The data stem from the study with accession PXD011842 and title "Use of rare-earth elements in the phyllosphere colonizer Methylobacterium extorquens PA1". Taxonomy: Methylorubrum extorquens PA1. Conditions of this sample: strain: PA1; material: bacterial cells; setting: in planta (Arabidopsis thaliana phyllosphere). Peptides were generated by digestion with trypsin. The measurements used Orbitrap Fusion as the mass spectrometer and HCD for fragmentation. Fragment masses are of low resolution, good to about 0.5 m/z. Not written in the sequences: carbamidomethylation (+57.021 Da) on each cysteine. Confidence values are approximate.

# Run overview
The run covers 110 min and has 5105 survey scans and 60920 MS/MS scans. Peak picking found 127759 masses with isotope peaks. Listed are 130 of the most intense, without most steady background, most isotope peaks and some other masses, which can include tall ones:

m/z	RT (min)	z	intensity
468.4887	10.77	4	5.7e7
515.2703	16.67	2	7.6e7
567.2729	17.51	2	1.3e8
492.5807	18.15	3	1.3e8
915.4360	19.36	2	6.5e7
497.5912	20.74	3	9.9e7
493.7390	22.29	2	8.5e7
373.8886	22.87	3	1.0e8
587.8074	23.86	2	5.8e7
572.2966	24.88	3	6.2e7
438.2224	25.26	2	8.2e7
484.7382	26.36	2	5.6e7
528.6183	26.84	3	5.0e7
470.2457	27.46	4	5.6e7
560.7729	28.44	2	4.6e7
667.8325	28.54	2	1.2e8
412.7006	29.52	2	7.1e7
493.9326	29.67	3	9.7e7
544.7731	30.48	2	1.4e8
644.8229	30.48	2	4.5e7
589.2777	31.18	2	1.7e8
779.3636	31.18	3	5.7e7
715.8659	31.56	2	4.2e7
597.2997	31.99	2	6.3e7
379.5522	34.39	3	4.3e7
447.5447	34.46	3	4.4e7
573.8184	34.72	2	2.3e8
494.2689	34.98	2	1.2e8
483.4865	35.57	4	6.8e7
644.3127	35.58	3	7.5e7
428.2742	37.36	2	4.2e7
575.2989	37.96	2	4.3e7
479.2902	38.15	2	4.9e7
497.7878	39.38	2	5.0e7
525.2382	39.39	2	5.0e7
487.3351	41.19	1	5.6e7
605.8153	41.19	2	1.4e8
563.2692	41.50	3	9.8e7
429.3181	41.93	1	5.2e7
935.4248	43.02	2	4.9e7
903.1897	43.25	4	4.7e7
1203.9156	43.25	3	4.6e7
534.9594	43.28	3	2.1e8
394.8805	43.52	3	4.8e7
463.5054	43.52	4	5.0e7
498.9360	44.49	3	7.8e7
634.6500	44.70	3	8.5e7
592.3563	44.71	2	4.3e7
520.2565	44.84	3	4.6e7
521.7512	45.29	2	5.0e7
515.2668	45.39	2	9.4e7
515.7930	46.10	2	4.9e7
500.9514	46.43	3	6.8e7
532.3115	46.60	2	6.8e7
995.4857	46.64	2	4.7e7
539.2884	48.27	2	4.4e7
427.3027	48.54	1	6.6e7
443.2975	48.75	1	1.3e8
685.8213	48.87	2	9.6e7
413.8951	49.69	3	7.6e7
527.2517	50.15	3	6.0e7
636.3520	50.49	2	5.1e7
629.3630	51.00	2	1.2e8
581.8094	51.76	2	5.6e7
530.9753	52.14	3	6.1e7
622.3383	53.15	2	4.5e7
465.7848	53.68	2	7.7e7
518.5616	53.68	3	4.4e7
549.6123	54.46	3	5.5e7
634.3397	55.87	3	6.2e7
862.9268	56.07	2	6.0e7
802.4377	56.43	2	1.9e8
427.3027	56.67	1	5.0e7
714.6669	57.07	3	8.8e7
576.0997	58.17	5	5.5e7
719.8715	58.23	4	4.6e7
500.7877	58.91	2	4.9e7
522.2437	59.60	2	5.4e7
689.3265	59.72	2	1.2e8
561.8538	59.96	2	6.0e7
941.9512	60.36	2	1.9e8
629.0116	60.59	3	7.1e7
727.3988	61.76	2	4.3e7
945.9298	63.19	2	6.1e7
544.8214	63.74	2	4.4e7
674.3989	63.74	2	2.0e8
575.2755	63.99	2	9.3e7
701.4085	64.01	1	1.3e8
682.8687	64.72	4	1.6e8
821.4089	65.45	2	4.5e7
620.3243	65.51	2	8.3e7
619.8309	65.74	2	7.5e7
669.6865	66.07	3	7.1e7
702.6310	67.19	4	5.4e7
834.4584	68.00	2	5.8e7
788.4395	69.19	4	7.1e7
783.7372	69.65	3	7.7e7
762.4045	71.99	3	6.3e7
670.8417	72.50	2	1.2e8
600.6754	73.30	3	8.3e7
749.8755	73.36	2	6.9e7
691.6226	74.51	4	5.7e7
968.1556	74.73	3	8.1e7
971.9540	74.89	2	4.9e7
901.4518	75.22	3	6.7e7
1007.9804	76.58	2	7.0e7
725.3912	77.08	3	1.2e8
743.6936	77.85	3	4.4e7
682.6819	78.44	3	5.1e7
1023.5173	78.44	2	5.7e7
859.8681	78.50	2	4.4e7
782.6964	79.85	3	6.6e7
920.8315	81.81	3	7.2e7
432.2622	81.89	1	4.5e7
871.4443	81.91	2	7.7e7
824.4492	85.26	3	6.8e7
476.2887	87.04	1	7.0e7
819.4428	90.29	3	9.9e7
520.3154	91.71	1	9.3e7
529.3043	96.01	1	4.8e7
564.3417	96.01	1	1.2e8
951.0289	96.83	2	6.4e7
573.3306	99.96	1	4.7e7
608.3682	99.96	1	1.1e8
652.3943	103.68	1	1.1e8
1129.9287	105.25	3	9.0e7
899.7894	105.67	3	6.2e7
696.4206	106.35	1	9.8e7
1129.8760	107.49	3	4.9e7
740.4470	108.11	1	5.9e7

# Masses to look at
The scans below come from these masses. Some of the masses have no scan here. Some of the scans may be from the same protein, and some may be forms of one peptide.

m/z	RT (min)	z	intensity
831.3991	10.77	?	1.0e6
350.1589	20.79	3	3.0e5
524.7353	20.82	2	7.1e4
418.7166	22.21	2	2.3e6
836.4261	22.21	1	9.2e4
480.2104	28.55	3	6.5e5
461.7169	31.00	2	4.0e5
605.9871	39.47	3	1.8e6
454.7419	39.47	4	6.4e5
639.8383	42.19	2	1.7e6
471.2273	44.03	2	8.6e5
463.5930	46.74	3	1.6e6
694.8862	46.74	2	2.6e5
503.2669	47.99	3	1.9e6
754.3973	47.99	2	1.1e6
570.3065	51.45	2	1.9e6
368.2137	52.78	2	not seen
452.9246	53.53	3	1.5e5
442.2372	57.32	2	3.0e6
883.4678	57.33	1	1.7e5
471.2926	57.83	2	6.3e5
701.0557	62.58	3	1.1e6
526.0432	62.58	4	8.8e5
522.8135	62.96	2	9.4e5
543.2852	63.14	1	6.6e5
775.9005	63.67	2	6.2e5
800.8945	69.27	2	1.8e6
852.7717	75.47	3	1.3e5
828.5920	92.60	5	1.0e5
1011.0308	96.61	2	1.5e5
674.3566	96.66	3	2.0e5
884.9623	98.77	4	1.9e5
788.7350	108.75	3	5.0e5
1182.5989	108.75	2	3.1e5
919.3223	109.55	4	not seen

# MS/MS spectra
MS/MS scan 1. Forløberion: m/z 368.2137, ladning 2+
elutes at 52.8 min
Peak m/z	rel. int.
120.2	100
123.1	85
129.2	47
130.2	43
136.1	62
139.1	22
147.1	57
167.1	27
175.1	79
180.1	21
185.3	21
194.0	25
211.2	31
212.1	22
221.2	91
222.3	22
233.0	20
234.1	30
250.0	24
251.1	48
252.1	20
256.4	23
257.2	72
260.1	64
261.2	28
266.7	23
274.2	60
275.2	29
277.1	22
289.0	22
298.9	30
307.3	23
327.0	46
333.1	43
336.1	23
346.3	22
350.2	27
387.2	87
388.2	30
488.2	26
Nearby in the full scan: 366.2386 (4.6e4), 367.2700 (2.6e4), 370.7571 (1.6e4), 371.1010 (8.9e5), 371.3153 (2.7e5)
Fragment annotation: -
Call: unknown

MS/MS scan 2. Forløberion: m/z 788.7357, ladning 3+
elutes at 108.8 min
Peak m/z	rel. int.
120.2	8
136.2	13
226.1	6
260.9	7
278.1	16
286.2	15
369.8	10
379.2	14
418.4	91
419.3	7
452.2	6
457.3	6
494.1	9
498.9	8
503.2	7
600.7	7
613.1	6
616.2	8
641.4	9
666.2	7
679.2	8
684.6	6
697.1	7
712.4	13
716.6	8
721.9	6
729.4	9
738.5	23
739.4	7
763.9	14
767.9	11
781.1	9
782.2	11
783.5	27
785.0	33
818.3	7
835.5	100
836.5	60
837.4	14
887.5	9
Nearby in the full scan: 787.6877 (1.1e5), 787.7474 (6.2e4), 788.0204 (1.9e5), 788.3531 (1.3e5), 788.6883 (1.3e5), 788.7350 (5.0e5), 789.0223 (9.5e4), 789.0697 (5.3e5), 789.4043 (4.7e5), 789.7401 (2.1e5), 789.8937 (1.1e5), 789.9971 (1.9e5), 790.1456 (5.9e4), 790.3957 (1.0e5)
Fragment annotation: 379.2 (y3), 641.4 (y5), 738.5 (y6), 369.8 (y6 2+), 835.5 (y7), 418.4 (y7 2+), 278.1 (b2), 503.2 (b5), 616.2 (b6), 729.4 (b7), 781.1 (y14-H2O 2+), 712.4 (b7-NH3), 120.2 (imm(F)), 136.2 (imm(Y)), 739.4 (y6 13C), 836.5 (y7 13C)
Call: YNPGALIGDVISDTLPPFDFGR (0.90)

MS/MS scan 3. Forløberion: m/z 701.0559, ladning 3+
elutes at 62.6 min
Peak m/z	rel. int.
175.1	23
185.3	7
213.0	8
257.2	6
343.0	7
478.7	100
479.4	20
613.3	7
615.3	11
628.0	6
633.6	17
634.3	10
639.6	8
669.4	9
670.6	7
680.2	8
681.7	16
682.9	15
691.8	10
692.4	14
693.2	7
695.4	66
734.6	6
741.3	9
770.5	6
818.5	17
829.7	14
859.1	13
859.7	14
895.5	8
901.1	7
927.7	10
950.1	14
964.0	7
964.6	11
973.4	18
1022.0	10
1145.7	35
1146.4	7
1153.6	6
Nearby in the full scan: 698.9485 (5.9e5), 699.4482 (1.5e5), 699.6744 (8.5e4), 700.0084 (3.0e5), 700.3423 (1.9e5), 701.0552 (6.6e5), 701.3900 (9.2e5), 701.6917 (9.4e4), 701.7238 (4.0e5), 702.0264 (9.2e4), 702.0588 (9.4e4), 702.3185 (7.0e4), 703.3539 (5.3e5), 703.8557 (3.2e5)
Fragment annotation: 175.1 (y1), 478.7 (y9 2+), 691.8 (y13 2+), 859.1 (y16 2+), 973.4 (y18 2+), 818.5 (b7), 1145.7 (b10), 829.7 (b15 2+), 257.2 (y2-NH3), 613.3 (y6-NH3), 1153.6 (y11-NH3), 633.6 (y12-H2O 2+), 695.4 (parent-H2O 3+)
Call: RVEYGNVIVDLGRGEGIVR (0.90)

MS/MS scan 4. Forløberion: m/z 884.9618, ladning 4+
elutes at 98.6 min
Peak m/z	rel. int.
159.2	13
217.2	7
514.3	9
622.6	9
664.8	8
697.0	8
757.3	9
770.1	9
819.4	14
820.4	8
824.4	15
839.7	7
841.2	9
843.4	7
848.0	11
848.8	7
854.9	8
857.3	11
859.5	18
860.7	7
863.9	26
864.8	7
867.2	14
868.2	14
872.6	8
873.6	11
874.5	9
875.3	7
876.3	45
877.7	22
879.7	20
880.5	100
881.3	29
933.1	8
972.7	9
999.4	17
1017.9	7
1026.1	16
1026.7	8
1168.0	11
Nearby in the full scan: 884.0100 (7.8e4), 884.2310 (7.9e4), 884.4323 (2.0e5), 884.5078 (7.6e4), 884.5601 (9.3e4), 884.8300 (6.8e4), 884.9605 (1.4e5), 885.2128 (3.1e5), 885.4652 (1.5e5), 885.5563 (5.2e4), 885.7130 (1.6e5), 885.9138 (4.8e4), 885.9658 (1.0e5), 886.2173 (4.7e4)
Fragment annotation: 514.3 (y5), 757.3 (y7), 999.4 (y9), 819.4 (b15 2+), 876.3 (b16 2+), 933.1 (b17 2+), 622.6 (b17 3+), 1026.1 (b19 2+), 867.2 (b16-H2O 2+), 1168.0 (b22-H2O 2+ or b22-NH3 2+), 880.5 (parent-H2O 4+), 159.2 (imm(W))
Call: DKLVSSEVRPAVENILNEGLSTWLEENPAQAK (0.60); else another sequence or form (0.40)

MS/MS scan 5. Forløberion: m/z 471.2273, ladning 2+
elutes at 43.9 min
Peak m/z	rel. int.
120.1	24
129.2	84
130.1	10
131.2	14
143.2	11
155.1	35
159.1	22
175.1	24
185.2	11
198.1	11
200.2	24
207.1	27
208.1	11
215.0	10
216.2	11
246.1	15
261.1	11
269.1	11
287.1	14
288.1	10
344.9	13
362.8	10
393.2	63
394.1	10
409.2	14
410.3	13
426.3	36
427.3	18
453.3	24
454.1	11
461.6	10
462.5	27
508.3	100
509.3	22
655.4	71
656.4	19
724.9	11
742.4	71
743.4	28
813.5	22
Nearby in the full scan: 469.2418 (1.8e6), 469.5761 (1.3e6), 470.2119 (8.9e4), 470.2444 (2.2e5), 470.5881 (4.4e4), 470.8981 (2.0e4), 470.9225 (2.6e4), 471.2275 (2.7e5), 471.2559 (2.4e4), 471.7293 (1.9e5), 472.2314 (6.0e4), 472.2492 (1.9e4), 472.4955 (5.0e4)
Fragment annotation: 175.1 (y1), 246.1 (y2), 393.2 (y3), 508.3 (y4), 655.4 (y5), 742.4 (y6), 813.5 (y7), 129.2 (b2), 200.2 (b3), 287.1 (b4), 269.1 (b4-H2O), 462.5 (parent-H2O 2+), 120.1 (imm(F)), 394.1 (y3 13C), 509.3 (y4 13C), 656.4 (y5 13C), 743.4 (y6 13C)
Call: AGASFDFAR (0.99)

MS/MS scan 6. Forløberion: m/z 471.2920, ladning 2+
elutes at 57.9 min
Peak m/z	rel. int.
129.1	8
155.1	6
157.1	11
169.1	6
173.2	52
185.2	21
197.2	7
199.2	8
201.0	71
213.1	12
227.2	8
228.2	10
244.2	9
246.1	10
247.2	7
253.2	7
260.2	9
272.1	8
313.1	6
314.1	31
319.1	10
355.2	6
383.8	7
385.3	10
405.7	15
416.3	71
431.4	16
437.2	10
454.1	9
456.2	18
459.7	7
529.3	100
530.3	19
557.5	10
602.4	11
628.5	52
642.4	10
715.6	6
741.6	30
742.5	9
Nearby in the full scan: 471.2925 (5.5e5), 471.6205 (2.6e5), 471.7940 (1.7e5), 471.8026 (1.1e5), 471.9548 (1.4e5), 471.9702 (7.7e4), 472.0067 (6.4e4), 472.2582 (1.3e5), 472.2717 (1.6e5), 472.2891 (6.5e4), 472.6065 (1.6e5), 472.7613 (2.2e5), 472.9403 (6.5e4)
Fragment annotation: 246.1 (y2), 416.3 (y4), 529.3 (y5), 628.5 (y6), 741.6 (y7), 201.0 (b2), 314.1 (b3), 157.1 (y1-H2O), 228.2 (y2-H2O), 173.2 (a2), 385.3 (a4), 530.3 (y5 13C), 742.5 (y7 13C)
Call: AELVLGLAR (0.99)

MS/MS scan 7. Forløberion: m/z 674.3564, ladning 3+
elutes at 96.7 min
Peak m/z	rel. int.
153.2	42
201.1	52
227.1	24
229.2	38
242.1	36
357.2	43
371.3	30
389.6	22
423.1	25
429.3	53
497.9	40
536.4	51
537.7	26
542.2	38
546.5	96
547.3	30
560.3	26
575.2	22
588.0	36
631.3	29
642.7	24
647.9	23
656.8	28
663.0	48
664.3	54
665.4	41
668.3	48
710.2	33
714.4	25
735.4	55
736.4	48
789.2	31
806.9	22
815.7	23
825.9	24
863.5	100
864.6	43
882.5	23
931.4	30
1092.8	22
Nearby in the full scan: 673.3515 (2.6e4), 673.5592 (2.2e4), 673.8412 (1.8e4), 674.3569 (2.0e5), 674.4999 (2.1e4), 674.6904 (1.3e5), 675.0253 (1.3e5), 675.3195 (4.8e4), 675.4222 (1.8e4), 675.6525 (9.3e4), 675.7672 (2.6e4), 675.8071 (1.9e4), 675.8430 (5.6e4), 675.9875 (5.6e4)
Fragment annotation: 536.4 (y4), 664.3 (y5), 735.4 (y6), 863.5 (y7), 497.9 (y8 2+), 546.5 (y9 2+), 825.9 (y14 2+), 242.1 (b2), 371.3 (b3), 575.2 (b5), 537.7 (y9-H2O 2+ or y9-NH3 2+), 864.6 (y7 13C)
Call: LQEFGLLEPMQAQFTLR (0.99)

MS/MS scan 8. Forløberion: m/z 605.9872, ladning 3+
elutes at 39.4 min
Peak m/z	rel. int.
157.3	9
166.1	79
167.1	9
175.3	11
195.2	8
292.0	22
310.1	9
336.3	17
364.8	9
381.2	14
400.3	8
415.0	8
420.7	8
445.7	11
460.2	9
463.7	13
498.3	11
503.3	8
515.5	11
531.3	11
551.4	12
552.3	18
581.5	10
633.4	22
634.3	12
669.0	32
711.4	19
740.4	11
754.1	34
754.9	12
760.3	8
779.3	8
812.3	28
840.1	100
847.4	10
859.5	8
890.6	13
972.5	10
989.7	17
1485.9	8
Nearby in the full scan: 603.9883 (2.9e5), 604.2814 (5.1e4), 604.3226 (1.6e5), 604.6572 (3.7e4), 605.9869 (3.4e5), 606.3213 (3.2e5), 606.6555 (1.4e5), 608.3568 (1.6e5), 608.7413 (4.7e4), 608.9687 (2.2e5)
Fragment annotation: 175.3 (y1), 166.1 (y2 2+), 503.3 (y4), 336.3 (y6 2+), 364.8 (y7 2+), 463.7 (y9 2+), 633.4 (y12 2+), 669.0 (y13 2+), 754.1 (y15 2+), 840.1 (y17 2+), 195.2 (b2), 381.2 (b4), 551.4 (b6), 890.6 (b9), 445.7 (b9 2+), 989.7 (b10), 1485.9 (b16), 711.4 (y7-NH3)
Call: HGDAVAPLEVVGPAGDRR (0.99)

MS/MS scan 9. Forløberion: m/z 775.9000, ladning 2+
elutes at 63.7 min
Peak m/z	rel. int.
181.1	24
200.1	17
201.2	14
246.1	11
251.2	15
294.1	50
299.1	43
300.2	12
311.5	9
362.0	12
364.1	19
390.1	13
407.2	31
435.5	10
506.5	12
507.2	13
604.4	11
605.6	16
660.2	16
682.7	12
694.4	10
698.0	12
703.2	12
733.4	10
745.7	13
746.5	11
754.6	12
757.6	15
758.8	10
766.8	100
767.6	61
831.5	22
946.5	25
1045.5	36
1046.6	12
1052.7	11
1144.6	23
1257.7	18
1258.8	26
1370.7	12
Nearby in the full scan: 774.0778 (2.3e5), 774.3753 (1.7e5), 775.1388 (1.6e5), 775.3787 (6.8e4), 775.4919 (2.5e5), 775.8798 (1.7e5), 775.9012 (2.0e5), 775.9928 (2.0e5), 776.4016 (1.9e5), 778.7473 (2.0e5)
Fragment annotation: 604.4 (y5), 831.5 (y7), 946.5 (y8), 1045.5 (y9), 1144.6 (y10), 1257.7 (y11), 1370.7 (y12), 181.1 (b1), 294.1 (b2), 407.2 (b3), 506.5 (b4), 766.8 (parent-H2O 2+), 1046.6 (y9 13C)
Call: [Carbamyl]-HLLVVDQVENDAR (0.90)

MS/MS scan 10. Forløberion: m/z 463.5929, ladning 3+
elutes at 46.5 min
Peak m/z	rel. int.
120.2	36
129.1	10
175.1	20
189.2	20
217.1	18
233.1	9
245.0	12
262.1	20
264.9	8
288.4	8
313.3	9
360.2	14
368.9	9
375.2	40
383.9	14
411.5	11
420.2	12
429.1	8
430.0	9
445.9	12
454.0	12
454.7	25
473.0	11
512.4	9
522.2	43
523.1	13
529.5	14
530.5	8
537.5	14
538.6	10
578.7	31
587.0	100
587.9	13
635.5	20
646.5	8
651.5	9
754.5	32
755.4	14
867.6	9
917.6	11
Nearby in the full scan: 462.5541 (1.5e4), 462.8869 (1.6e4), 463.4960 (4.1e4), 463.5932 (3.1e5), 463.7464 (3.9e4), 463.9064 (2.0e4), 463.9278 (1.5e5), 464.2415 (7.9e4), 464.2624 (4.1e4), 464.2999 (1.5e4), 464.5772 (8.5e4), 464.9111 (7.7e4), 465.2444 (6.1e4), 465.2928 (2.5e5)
Fragment annotation: 175.1 (y1), 262.1 (y2), 375.2 (y3), 522.2 (y4), 635.5 (y5), 917.6 (y8), 537.5 (y9 2+), 587.0 (y10 2+), 651.5 (y11 2+), 217.1 (b2), 529.5 (b5), 754.5 (b7), 867.6 (b8), 368.9 (b7-H2O 2+), 189.2 (a2), 120.2 (imm(F)), 523.1 (y4 13C), 755.4 (b7 13C)
Call: SEVRGPQIFLSR (0.99)

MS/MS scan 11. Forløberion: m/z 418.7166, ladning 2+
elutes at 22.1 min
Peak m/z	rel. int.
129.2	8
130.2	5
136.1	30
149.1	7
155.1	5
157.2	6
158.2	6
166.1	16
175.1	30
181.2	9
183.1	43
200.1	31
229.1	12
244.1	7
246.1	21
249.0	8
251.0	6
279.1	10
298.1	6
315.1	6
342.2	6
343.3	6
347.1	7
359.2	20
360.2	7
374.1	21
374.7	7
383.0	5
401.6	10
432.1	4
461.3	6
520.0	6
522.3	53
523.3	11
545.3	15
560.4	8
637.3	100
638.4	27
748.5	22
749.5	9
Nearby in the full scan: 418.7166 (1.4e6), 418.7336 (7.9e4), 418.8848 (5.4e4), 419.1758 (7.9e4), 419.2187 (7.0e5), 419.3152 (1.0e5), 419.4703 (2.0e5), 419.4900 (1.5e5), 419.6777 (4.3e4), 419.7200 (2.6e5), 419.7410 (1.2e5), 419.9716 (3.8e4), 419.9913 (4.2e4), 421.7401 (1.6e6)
Fragment annotation: 175.1 (y1), 246.1 (y2), 359.2 (y3), 522.3 (y4), 637.3 (y5), 200.1 (b2), 315.1 (b3), 157.2 (y1-H2O), 229.1 (y2-NH3), 342.2 (y3-NH3), 183.1 (b2-NH3), 298.1 (b3-NH3), 461.3 (b4-NH3), 136.1 (imm(Y)), 523.3 (y4 13C), 638.4 (y5 13C)
Call: AQDYLAR (0.99)

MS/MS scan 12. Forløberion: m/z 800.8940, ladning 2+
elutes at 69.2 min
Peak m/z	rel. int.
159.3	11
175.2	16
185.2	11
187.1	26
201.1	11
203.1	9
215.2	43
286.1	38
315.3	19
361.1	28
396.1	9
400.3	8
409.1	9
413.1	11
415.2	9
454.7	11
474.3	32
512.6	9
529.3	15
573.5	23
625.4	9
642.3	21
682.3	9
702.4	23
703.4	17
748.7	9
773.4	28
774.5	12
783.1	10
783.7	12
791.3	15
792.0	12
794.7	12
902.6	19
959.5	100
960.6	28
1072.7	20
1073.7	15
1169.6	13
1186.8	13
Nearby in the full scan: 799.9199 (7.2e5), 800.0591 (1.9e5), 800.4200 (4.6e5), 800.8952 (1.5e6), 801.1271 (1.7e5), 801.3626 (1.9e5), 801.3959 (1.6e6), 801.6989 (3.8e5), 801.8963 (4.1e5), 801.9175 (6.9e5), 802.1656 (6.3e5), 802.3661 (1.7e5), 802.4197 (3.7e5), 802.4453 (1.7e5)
Fragment annotation: 175.2 (y1), 361.1 (y3), 474.3 (y4), 573.5 (y5), 702.4 (y6), 773.4 (y7), 902.6 (y8), 959.5 (y9), 1072.7 (y10), 1186.8 (y11), 215.2 (b2), 286.1 (b3), 415.2 (b4), 529.3 (b5), 642.3 (b6), 1169.6 (y11-NH3), 625.4 (b6-NH3), 682.3 (b7-NH3), 187.1 (a2), 792.0 (parent-H2O 2+), 774.5 (y7 13C), 960.6 (y9 13C), 1073.7 (y10 13C)
Call: DVAENLGEAEVLADR (0.99)

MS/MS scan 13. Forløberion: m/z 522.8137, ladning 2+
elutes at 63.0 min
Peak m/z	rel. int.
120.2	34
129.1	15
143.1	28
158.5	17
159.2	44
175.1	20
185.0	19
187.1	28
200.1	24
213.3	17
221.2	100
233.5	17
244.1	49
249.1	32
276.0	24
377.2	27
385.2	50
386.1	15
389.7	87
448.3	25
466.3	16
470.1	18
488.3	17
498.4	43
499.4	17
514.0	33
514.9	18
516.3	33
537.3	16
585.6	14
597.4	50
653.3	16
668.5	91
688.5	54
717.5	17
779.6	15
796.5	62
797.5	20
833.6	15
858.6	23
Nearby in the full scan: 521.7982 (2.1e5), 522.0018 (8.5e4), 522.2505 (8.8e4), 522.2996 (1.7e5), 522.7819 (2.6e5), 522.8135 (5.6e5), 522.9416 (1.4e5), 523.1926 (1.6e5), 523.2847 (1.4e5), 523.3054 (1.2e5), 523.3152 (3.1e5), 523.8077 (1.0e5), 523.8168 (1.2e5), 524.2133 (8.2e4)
Fragment annotation: 175.1 (y1), 385.2 (y3), 498.4 (y4), 597.4 (y5), 668.5 (y6), 796.5 (y7), 249.1 (b2), 377.2 (b3), 448.3 (b4), 221.2 (a2), 514.0 (parent-H2O 2+), 120.2 (imm(F)), 386.1 (y3 13C), 499.4 (y4 13C), 797.5 (y7 13C)
Call: TFQAVLPLR (0.99)

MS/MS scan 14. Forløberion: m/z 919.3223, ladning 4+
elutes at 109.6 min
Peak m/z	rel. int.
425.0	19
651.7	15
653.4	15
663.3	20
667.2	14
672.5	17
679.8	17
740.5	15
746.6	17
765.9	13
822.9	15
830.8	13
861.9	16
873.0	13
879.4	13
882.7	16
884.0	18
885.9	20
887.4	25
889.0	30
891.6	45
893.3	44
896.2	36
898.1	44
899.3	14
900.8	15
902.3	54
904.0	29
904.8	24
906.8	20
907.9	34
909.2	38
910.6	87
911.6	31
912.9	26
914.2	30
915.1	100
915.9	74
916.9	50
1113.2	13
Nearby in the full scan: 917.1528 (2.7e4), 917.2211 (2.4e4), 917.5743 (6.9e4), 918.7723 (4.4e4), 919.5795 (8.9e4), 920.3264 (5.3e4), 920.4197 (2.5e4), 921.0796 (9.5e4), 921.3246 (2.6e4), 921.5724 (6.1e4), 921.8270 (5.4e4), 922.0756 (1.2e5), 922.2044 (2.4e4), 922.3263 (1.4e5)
Fragment annotation: -
Call: unidentified

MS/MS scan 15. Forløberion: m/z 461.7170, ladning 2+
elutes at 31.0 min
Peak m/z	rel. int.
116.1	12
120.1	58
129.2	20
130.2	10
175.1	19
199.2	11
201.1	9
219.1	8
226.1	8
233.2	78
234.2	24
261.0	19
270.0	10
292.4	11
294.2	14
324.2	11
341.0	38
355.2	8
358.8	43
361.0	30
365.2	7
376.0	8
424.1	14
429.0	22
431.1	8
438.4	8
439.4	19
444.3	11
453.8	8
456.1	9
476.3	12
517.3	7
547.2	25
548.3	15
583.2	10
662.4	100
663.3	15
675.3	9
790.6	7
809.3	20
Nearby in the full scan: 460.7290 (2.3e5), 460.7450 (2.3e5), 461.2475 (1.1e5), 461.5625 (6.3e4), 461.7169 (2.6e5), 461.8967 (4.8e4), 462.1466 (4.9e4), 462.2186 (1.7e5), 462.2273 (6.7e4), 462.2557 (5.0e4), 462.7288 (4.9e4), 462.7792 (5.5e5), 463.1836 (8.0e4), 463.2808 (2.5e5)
Fragment annotation: 175.1 (y1), 361.0 (y3), 476.3 (y4), 547.2 (y5), 662.4 (y6), 809.3 (y7), 261.0 (b2), 376.0 (b3), 429.0 (b4-H2O), 233.2 (a2), 120.1 (imm(F)), 663.3 (y6 13C)
Call: LFDADGER (0.99)

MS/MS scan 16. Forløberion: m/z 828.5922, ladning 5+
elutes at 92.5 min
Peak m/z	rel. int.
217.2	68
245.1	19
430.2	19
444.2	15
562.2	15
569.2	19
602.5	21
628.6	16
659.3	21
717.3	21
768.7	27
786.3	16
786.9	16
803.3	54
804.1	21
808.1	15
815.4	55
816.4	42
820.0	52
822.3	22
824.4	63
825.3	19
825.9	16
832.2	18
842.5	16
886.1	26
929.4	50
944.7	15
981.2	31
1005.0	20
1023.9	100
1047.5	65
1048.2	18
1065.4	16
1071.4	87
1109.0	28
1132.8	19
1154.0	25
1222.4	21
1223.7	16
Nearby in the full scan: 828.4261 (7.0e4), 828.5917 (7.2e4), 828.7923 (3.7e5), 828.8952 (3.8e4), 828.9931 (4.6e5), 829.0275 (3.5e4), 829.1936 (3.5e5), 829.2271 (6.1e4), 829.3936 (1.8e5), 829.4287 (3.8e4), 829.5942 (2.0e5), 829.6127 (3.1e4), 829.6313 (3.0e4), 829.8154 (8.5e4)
Fragment annotation: 444.2 (y3), 602.5 (y10 2+), 1154.0 (y19 2+), 1222.4 (y20 2+), 815.4 (y20 3+), 886.1 (y22 3+), 981.2 (y25 3+), 1023.9 (y27 3+), 1047.5 (y28 3+), 245.1 (b2), 430.2 (b5), 929.4 (b10), 1071.4 (b12), 217.2 (a2), 717.3 (a8)
Call: MLGGAEDAALAAGAGVELVHCYSLVHDDLPAMDDDDLRR (0.90)

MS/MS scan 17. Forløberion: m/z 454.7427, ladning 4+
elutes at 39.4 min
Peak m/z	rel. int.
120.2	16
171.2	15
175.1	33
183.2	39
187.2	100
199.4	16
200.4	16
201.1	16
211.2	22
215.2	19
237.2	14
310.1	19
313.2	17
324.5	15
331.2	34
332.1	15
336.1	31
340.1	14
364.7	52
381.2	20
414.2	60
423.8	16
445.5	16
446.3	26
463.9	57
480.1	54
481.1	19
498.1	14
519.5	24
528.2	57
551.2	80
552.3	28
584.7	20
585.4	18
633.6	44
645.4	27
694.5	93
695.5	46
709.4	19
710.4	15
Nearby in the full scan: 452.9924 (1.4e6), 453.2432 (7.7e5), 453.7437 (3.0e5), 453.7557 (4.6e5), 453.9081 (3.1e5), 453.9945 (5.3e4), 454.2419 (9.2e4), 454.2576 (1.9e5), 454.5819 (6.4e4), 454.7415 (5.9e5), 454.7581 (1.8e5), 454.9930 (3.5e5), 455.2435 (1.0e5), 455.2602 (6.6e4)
The same neutral mass as scan 8, in a different charge state and at about the same time. Shared peaks include that scan's b4, b6, y1, y7 2+, y9 2+ and y12 2+.
Fragment annotation: 175.1 (y1), 331.2 (y2), 446.3 (y3), 364.7 (y7 2+), 414.2 (y8 2+), 463.9 (y9 2+), 528.2 (y10 2+), 584.7 (y11 2+), 633.6 (y12 2+), 310.1 (b3), 381.2 (b4), 480.1 (b5), 551.2 (b6), 313.2 (y2-H2O), 519.5 (y10-H2O 2+), 709.4 (y14-H2O 2+), 481.1 (b5 13C), 552.3 (b6 13C)
Call: HGDAVAPLEVVGPAGDRR (0.99)

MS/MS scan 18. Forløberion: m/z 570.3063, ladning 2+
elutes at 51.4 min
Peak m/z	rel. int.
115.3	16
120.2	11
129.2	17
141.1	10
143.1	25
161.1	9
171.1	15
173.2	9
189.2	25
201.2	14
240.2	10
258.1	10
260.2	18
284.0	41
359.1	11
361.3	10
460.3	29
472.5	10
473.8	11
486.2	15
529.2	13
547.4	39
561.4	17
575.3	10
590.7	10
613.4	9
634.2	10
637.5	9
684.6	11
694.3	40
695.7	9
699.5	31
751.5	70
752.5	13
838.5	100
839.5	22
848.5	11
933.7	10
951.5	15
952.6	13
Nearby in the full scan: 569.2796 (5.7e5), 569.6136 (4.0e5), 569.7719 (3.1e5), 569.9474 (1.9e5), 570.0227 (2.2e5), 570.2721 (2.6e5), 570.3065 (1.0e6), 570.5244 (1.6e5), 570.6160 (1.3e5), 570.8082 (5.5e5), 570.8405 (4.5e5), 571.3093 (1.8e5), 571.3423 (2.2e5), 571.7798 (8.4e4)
Fragment annotation: 361.3 (y3), 460.3 (y4), 547.4 (y5), 694.3 (y6), 751.5 (y7), 838.5 (y8), 951.5 (y9), 189.2 (b2), 171.1 (b2-H2O), 575.3 (b6-H2O), 161.1 (a2), 561.4 (parent-H2O 2+), 120.2 (imm(F)), 752.5 (y7 13C), 839.5 (y8 13C)
Call: STLSGFSVVSR (0.99)

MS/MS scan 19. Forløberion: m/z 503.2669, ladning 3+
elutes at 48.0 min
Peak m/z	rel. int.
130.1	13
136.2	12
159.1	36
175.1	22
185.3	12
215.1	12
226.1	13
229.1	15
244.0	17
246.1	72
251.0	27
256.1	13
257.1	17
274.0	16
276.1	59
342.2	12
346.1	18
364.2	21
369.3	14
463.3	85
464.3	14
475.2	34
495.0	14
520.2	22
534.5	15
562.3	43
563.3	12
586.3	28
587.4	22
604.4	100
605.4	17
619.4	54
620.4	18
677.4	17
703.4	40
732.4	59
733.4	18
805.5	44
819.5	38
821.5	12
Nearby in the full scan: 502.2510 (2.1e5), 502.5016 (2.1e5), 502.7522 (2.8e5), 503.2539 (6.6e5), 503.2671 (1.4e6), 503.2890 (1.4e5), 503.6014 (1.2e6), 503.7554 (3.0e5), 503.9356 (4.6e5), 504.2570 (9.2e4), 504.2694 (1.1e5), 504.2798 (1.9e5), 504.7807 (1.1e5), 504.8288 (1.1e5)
Relative to scan 9, the neutral mass is about 43.01 Da lighter. Shared peaks include that scan's y5. Moved by the same mass: that scan's b2 to 251.0, b3 to 364.2, b4 to 463.3.
Fragment annotation: 175.1 (y1), 246.1 (y2), 475.2 (y4), 604.4 (y5), 703.4 (y6), 251.0 (b2), 364.2 (b3), 463.3 (b4), 562.3 (b5), 677.4 (b6), 805.5 (b7), 586.3 (y5-H2O), 464.3 (b4 13C), 563.3 (b5 13C), 605.4 (y5 13C)
Call: HLLVVDQVENDAR (0.99)

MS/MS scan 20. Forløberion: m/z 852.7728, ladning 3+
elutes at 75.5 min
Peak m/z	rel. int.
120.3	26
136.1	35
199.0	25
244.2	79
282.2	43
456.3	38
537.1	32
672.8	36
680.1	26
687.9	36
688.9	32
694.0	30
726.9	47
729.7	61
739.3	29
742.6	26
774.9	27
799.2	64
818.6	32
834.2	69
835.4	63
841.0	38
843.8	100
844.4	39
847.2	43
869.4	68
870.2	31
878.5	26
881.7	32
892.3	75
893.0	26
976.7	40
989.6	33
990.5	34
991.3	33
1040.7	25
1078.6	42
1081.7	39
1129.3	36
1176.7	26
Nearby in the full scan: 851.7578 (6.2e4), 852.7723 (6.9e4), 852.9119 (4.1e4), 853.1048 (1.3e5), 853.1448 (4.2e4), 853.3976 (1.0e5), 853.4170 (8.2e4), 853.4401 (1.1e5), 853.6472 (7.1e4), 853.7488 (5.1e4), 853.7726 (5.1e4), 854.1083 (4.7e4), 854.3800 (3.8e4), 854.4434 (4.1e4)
Fragment annotation: 244.2 (y2), 456.3 (y4), 869.4 (y8), 1081.7 (y10), 1078.6 (y20 2+), 1129.3 (y21 2+), 844.4 (b16 2+), 1176.7 (y22-H2O 2+), 870.2 (y8 13C)
Call: VSLTGDDCREGLTAVISVQVPDPK (0.90)

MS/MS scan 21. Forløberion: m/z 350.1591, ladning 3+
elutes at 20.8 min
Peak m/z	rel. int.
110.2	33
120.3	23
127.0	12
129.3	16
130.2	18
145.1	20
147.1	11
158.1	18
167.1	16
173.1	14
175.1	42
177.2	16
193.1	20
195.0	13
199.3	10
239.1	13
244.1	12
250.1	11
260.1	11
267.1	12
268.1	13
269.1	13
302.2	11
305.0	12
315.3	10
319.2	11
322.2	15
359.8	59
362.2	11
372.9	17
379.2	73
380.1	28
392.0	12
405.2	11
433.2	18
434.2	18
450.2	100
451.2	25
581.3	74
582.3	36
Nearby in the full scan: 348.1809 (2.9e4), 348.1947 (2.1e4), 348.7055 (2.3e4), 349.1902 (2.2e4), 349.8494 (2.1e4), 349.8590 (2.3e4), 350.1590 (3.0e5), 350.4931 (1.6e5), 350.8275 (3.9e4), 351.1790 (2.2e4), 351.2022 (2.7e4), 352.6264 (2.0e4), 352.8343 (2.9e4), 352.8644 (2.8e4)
Fragment annotation: 175.1 (y1), 322.2 (y2), 379.2 (y3), 450.2 (y4), 581.3 (y5), 359.8 (y6 2+), 173.1 (b2), 158.1 (y1-NH3), 362.2 (y3-NH3), 433.2 (y4-NH3), 110.2 (imm(H)), 451.2 (y4 13C), 582.3 (y5 13C)
Call: DGGTHMAGFR (0.99)

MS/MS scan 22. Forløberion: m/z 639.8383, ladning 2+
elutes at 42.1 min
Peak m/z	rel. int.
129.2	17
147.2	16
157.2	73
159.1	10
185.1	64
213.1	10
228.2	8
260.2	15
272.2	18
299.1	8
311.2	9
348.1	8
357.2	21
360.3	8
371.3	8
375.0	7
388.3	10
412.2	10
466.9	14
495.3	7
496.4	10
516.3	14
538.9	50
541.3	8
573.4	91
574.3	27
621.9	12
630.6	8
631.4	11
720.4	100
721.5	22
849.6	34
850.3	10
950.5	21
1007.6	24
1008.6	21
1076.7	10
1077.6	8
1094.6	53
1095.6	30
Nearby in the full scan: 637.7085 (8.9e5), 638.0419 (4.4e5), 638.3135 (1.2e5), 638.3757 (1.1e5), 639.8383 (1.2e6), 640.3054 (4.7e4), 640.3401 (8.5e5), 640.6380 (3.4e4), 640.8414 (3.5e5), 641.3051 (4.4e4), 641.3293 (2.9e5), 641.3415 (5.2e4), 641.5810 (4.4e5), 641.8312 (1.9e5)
Fragment annotation: 147.2 (y1), 260.2 (y2), 388.3 (y3), 516.3 (y5), 573.4 (y6), 720.4 (y7), 849.6 (y8), 950.5 (y9), 1007.6 (y10), 1094.6 (y11), 185.1 (b2), 272.2 (b3), 129.2 (y1-H2O), 371.3 (y3-NH3), 466.9 (y9-H2O 2+), 495.3 (y10-H2O 2+), 538.9 (y11-H2O 2+), 311.2 (b4-H2O), 412.2 (b5-H2O), 541.3 (b6-H2O), 157.2 (a2), 574.3 (y6 13C), 721.5 (y7 13C), 1095.6 (y11 13C)
Call: LASGTEFGGAQLK (0.99)

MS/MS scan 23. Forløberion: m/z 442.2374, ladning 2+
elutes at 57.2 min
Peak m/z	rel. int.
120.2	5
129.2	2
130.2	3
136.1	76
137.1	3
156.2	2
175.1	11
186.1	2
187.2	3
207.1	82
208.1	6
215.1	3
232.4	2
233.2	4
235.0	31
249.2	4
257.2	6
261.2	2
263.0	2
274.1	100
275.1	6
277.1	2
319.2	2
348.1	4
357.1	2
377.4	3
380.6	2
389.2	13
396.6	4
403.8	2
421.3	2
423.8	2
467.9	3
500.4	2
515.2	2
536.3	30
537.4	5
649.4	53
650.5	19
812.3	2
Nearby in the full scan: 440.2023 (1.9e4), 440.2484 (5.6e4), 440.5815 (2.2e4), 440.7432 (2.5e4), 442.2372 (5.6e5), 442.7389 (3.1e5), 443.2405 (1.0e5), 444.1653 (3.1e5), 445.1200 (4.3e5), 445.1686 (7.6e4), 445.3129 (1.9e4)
Fragment annotation: 175.1 (y1), 274.1 (y2), 389.2 (y3), 536.3 (y4), 649.4 (y5), 235.0 (b2), 348.1 (b3), 257.2 (y2-NH3), 207.1 (a2), 120.2 (imm(F)), 136.1 (imm(Y)), 537.4 (y4 13C), 650.5 (y5 13C)
Call: AYLFDVR (0.99)

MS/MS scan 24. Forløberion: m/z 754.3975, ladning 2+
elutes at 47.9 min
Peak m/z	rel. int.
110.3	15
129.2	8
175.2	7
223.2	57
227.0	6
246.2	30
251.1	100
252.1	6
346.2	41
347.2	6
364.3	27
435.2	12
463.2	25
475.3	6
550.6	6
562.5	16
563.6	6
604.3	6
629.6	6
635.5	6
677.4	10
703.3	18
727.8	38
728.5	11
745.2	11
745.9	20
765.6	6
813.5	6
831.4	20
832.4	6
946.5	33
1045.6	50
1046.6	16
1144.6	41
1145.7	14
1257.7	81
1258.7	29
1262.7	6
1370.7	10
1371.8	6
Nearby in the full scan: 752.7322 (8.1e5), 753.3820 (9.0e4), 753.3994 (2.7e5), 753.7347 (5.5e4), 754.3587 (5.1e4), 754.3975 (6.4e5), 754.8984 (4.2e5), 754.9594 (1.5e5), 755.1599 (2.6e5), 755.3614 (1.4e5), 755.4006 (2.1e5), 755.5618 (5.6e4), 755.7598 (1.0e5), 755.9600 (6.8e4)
Same neutral mass as scan 19, in a different charge state and at about the same time. The peaks in common include scan 19's b4, b5, b6, y1, y2, y4, y5 and y6.
Fragment annotation: 175.2 (y1), 246.2 (y2), 475.3 (y4), 604.3 (y5), 703.3 (y6), 831.4 (y7), 946.5 (y8), 1045.6 (y9), 1144.6 (y10), 1257.7 (y11), 629.6 (y11 2+), 1370.7 (y12), 251.1 (b2), 364.3 (b3), 463.2 (b4), 562.5 (b5), 677.4 (b6), 1262.7 (b11), 813.5 (y7-H2O), 346.2 (b3-H2O), 223.2 (a2), 435.2 (a4), 745.2 (parent-H2O 2+), 563.6 (b5 13C), 832.4 (y7 13C), 1046.6 (y9 13C), 1145.7 (y10 13C), 1258.7 (y11 13C), 1371.8 (y12 13C)
Call: HLLVVDQVENDAR (0.99)

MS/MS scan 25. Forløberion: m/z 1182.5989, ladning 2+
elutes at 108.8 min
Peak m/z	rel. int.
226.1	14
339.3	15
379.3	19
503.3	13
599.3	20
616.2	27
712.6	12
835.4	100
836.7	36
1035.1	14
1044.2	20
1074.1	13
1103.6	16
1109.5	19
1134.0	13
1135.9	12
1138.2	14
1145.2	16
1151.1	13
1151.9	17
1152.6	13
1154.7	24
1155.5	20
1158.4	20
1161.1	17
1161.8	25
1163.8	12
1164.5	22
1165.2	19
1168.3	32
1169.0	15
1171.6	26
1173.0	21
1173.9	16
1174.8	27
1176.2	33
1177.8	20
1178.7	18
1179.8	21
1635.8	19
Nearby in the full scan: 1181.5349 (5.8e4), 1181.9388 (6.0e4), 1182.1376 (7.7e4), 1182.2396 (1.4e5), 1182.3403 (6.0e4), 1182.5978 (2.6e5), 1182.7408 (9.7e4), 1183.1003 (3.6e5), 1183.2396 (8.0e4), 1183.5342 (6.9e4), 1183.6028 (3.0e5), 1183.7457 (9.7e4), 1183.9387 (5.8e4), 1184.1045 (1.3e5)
Same neutral mass as scan 2, in a different charge state and at about the same time. The peaks in common include that scan's b5, b6, y3 and y7.
Fragment annotation: 379.3 (y3), 835.4 (y7), 1164.5 (y10), 1635.8 (y15), 1044.2 (y20 2+), 503.3 (b5), 616.2 (b6), 1035.1 (y20-H2O 2+), 599.3 (b6-NH3)
Call: YNPGALIGDVISDTLPPFDFGR (0.90)

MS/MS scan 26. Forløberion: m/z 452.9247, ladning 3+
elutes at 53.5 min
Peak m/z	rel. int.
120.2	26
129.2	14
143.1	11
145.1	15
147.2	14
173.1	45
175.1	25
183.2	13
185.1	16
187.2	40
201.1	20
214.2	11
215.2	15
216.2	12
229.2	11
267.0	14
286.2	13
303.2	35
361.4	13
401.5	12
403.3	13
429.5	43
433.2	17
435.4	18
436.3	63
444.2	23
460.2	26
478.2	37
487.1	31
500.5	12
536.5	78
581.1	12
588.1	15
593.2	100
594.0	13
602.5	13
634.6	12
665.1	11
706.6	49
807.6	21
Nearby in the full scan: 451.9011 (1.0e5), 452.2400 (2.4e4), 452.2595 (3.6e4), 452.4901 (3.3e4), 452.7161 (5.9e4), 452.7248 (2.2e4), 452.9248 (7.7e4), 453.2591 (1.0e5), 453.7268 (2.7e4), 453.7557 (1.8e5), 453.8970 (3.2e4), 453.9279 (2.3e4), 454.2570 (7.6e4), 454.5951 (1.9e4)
Fragment annotation: 175.1 (y1), 303.2 (y3), 487.1 (y9 2+), 536.5 (y10 2+), 593.2 (y11 2+), 173.1 (b2), 500.5 (b5), 229.2 (y2-NH3), 145.1 (a2), 429.5 (y8 2+ or y12 3+)
Call: ATLVDRLGLDGAR (0.99)

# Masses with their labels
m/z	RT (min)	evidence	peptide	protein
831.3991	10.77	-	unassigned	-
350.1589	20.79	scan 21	DGGTHMAGFR	gyrB
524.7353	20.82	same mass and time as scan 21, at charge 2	DGGTHMAGFR	gyrB
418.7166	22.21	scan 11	AQDYLAR	nusA
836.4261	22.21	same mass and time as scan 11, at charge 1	AQDYLAR	nusA
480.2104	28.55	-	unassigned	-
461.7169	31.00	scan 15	LFDADGER	SapC family protein (A0AAX3WLK2)
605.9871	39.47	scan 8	HGDAVAPLEVVGPAGDRR	gyrB
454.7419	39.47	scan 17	HGDAVAPLEVVGPAGDRR	gyrB
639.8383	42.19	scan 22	LASGTEFGGAQLK	gyrB
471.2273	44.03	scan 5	AGASFDFAR	SapC family protein (A0AAX3WLK2)
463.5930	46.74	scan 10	SEVRGPQIFLSR	nusA
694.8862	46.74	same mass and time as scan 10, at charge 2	SEVRGPQIFLSR	nusA
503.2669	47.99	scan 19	HLLVVDQVENDAR	nusA
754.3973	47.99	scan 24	HLLVVDQVENDAR	nusA
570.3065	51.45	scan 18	STLSGFSVVSR	SapC family protein (A0AAX3WLK2)
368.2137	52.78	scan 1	unassigned	-
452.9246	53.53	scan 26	ATLVDRLGLDGAR	ispA
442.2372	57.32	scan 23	AYLFDVR	nusA
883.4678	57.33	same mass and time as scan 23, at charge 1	AYLFDVR	nusA
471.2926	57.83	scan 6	AELVLGLAR	ispA
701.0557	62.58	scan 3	RVEYGNVIVDLGRGEGIVR	nusA
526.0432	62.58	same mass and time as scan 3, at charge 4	RVEYGNVIVDLGRGEGIVR	nusA
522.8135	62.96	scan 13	TFQAVLPLR	gyrB
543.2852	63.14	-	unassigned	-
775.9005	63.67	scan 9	[Carbamyl]-HLLVVDQVENDAR	nusA
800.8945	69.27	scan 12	DVAENLGEAEVLADR	gyrB
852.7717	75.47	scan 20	VSLTGDDCREGLTAVISVQVPDPK	gyrB
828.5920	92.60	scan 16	MLGGAEDAALAAGAGVELVHCYSLVHDDLPAMDDDDLRR	ispA
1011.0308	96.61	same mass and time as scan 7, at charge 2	LQEFGLLEPMQAQFTLR	SapC family protein (A0AAX3WLK2)
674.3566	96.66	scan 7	LQEFGLLEPMQAQFTLR	SapC family protein (A0AAX3WLK2)
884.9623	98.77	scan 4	DKLVSSEVRPAVENILNEGLSTWLEENPAQAK (uncertain)	gyrB, if the peptide is right
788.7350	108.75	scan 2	YNPGALIGDVISDTLPPFDFGR	nusA
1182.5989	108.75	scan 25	YNPGALIGDVISDTLPPFDFGR	nusA
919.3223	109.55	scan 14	unassigned	-

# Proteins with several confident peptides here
- Scans 2, 3, 9, 10, 11, 19, 23, 24 and 25: 6 peptides of Transcription termination/antitermination protein NusA (nusA, A0A2N9AQV6, Methylorubrum extorquens). These scans cover residues 67-79, 89-110, 150-168, 186-204 and 415-421 of its 545 residues.
- Scans 5, 7, 15 and 18: 4 peptides of SapC family protein (KEC54_13510, A0AAX3WLK2, Methylorubrum extorquens). These scans cover residues 26-34, 134-141, 169-185 and 190-200 of its 266 residues.
- Scans 6, 16 and 26: 3 peptides of Probable farnesyl diphosphate synthase (ispA, A0A2N9ARG6, Methylorubrum extorquens). These scans cover residues 80-118, 160-168 and 272-284 of its 320 residues.
- Scans 8, 12, 13, 17, 20, 21 and 22: 6 peptides of DNA gyrase subunit B (gyrB, A0A2N9ARK0, Methylorubrum extorquens). These scans cover residues 155-172, 289-298, 320-343, 451-459, 585-597 and 634-648 of its 815 residues. Scan 4 may belong here too.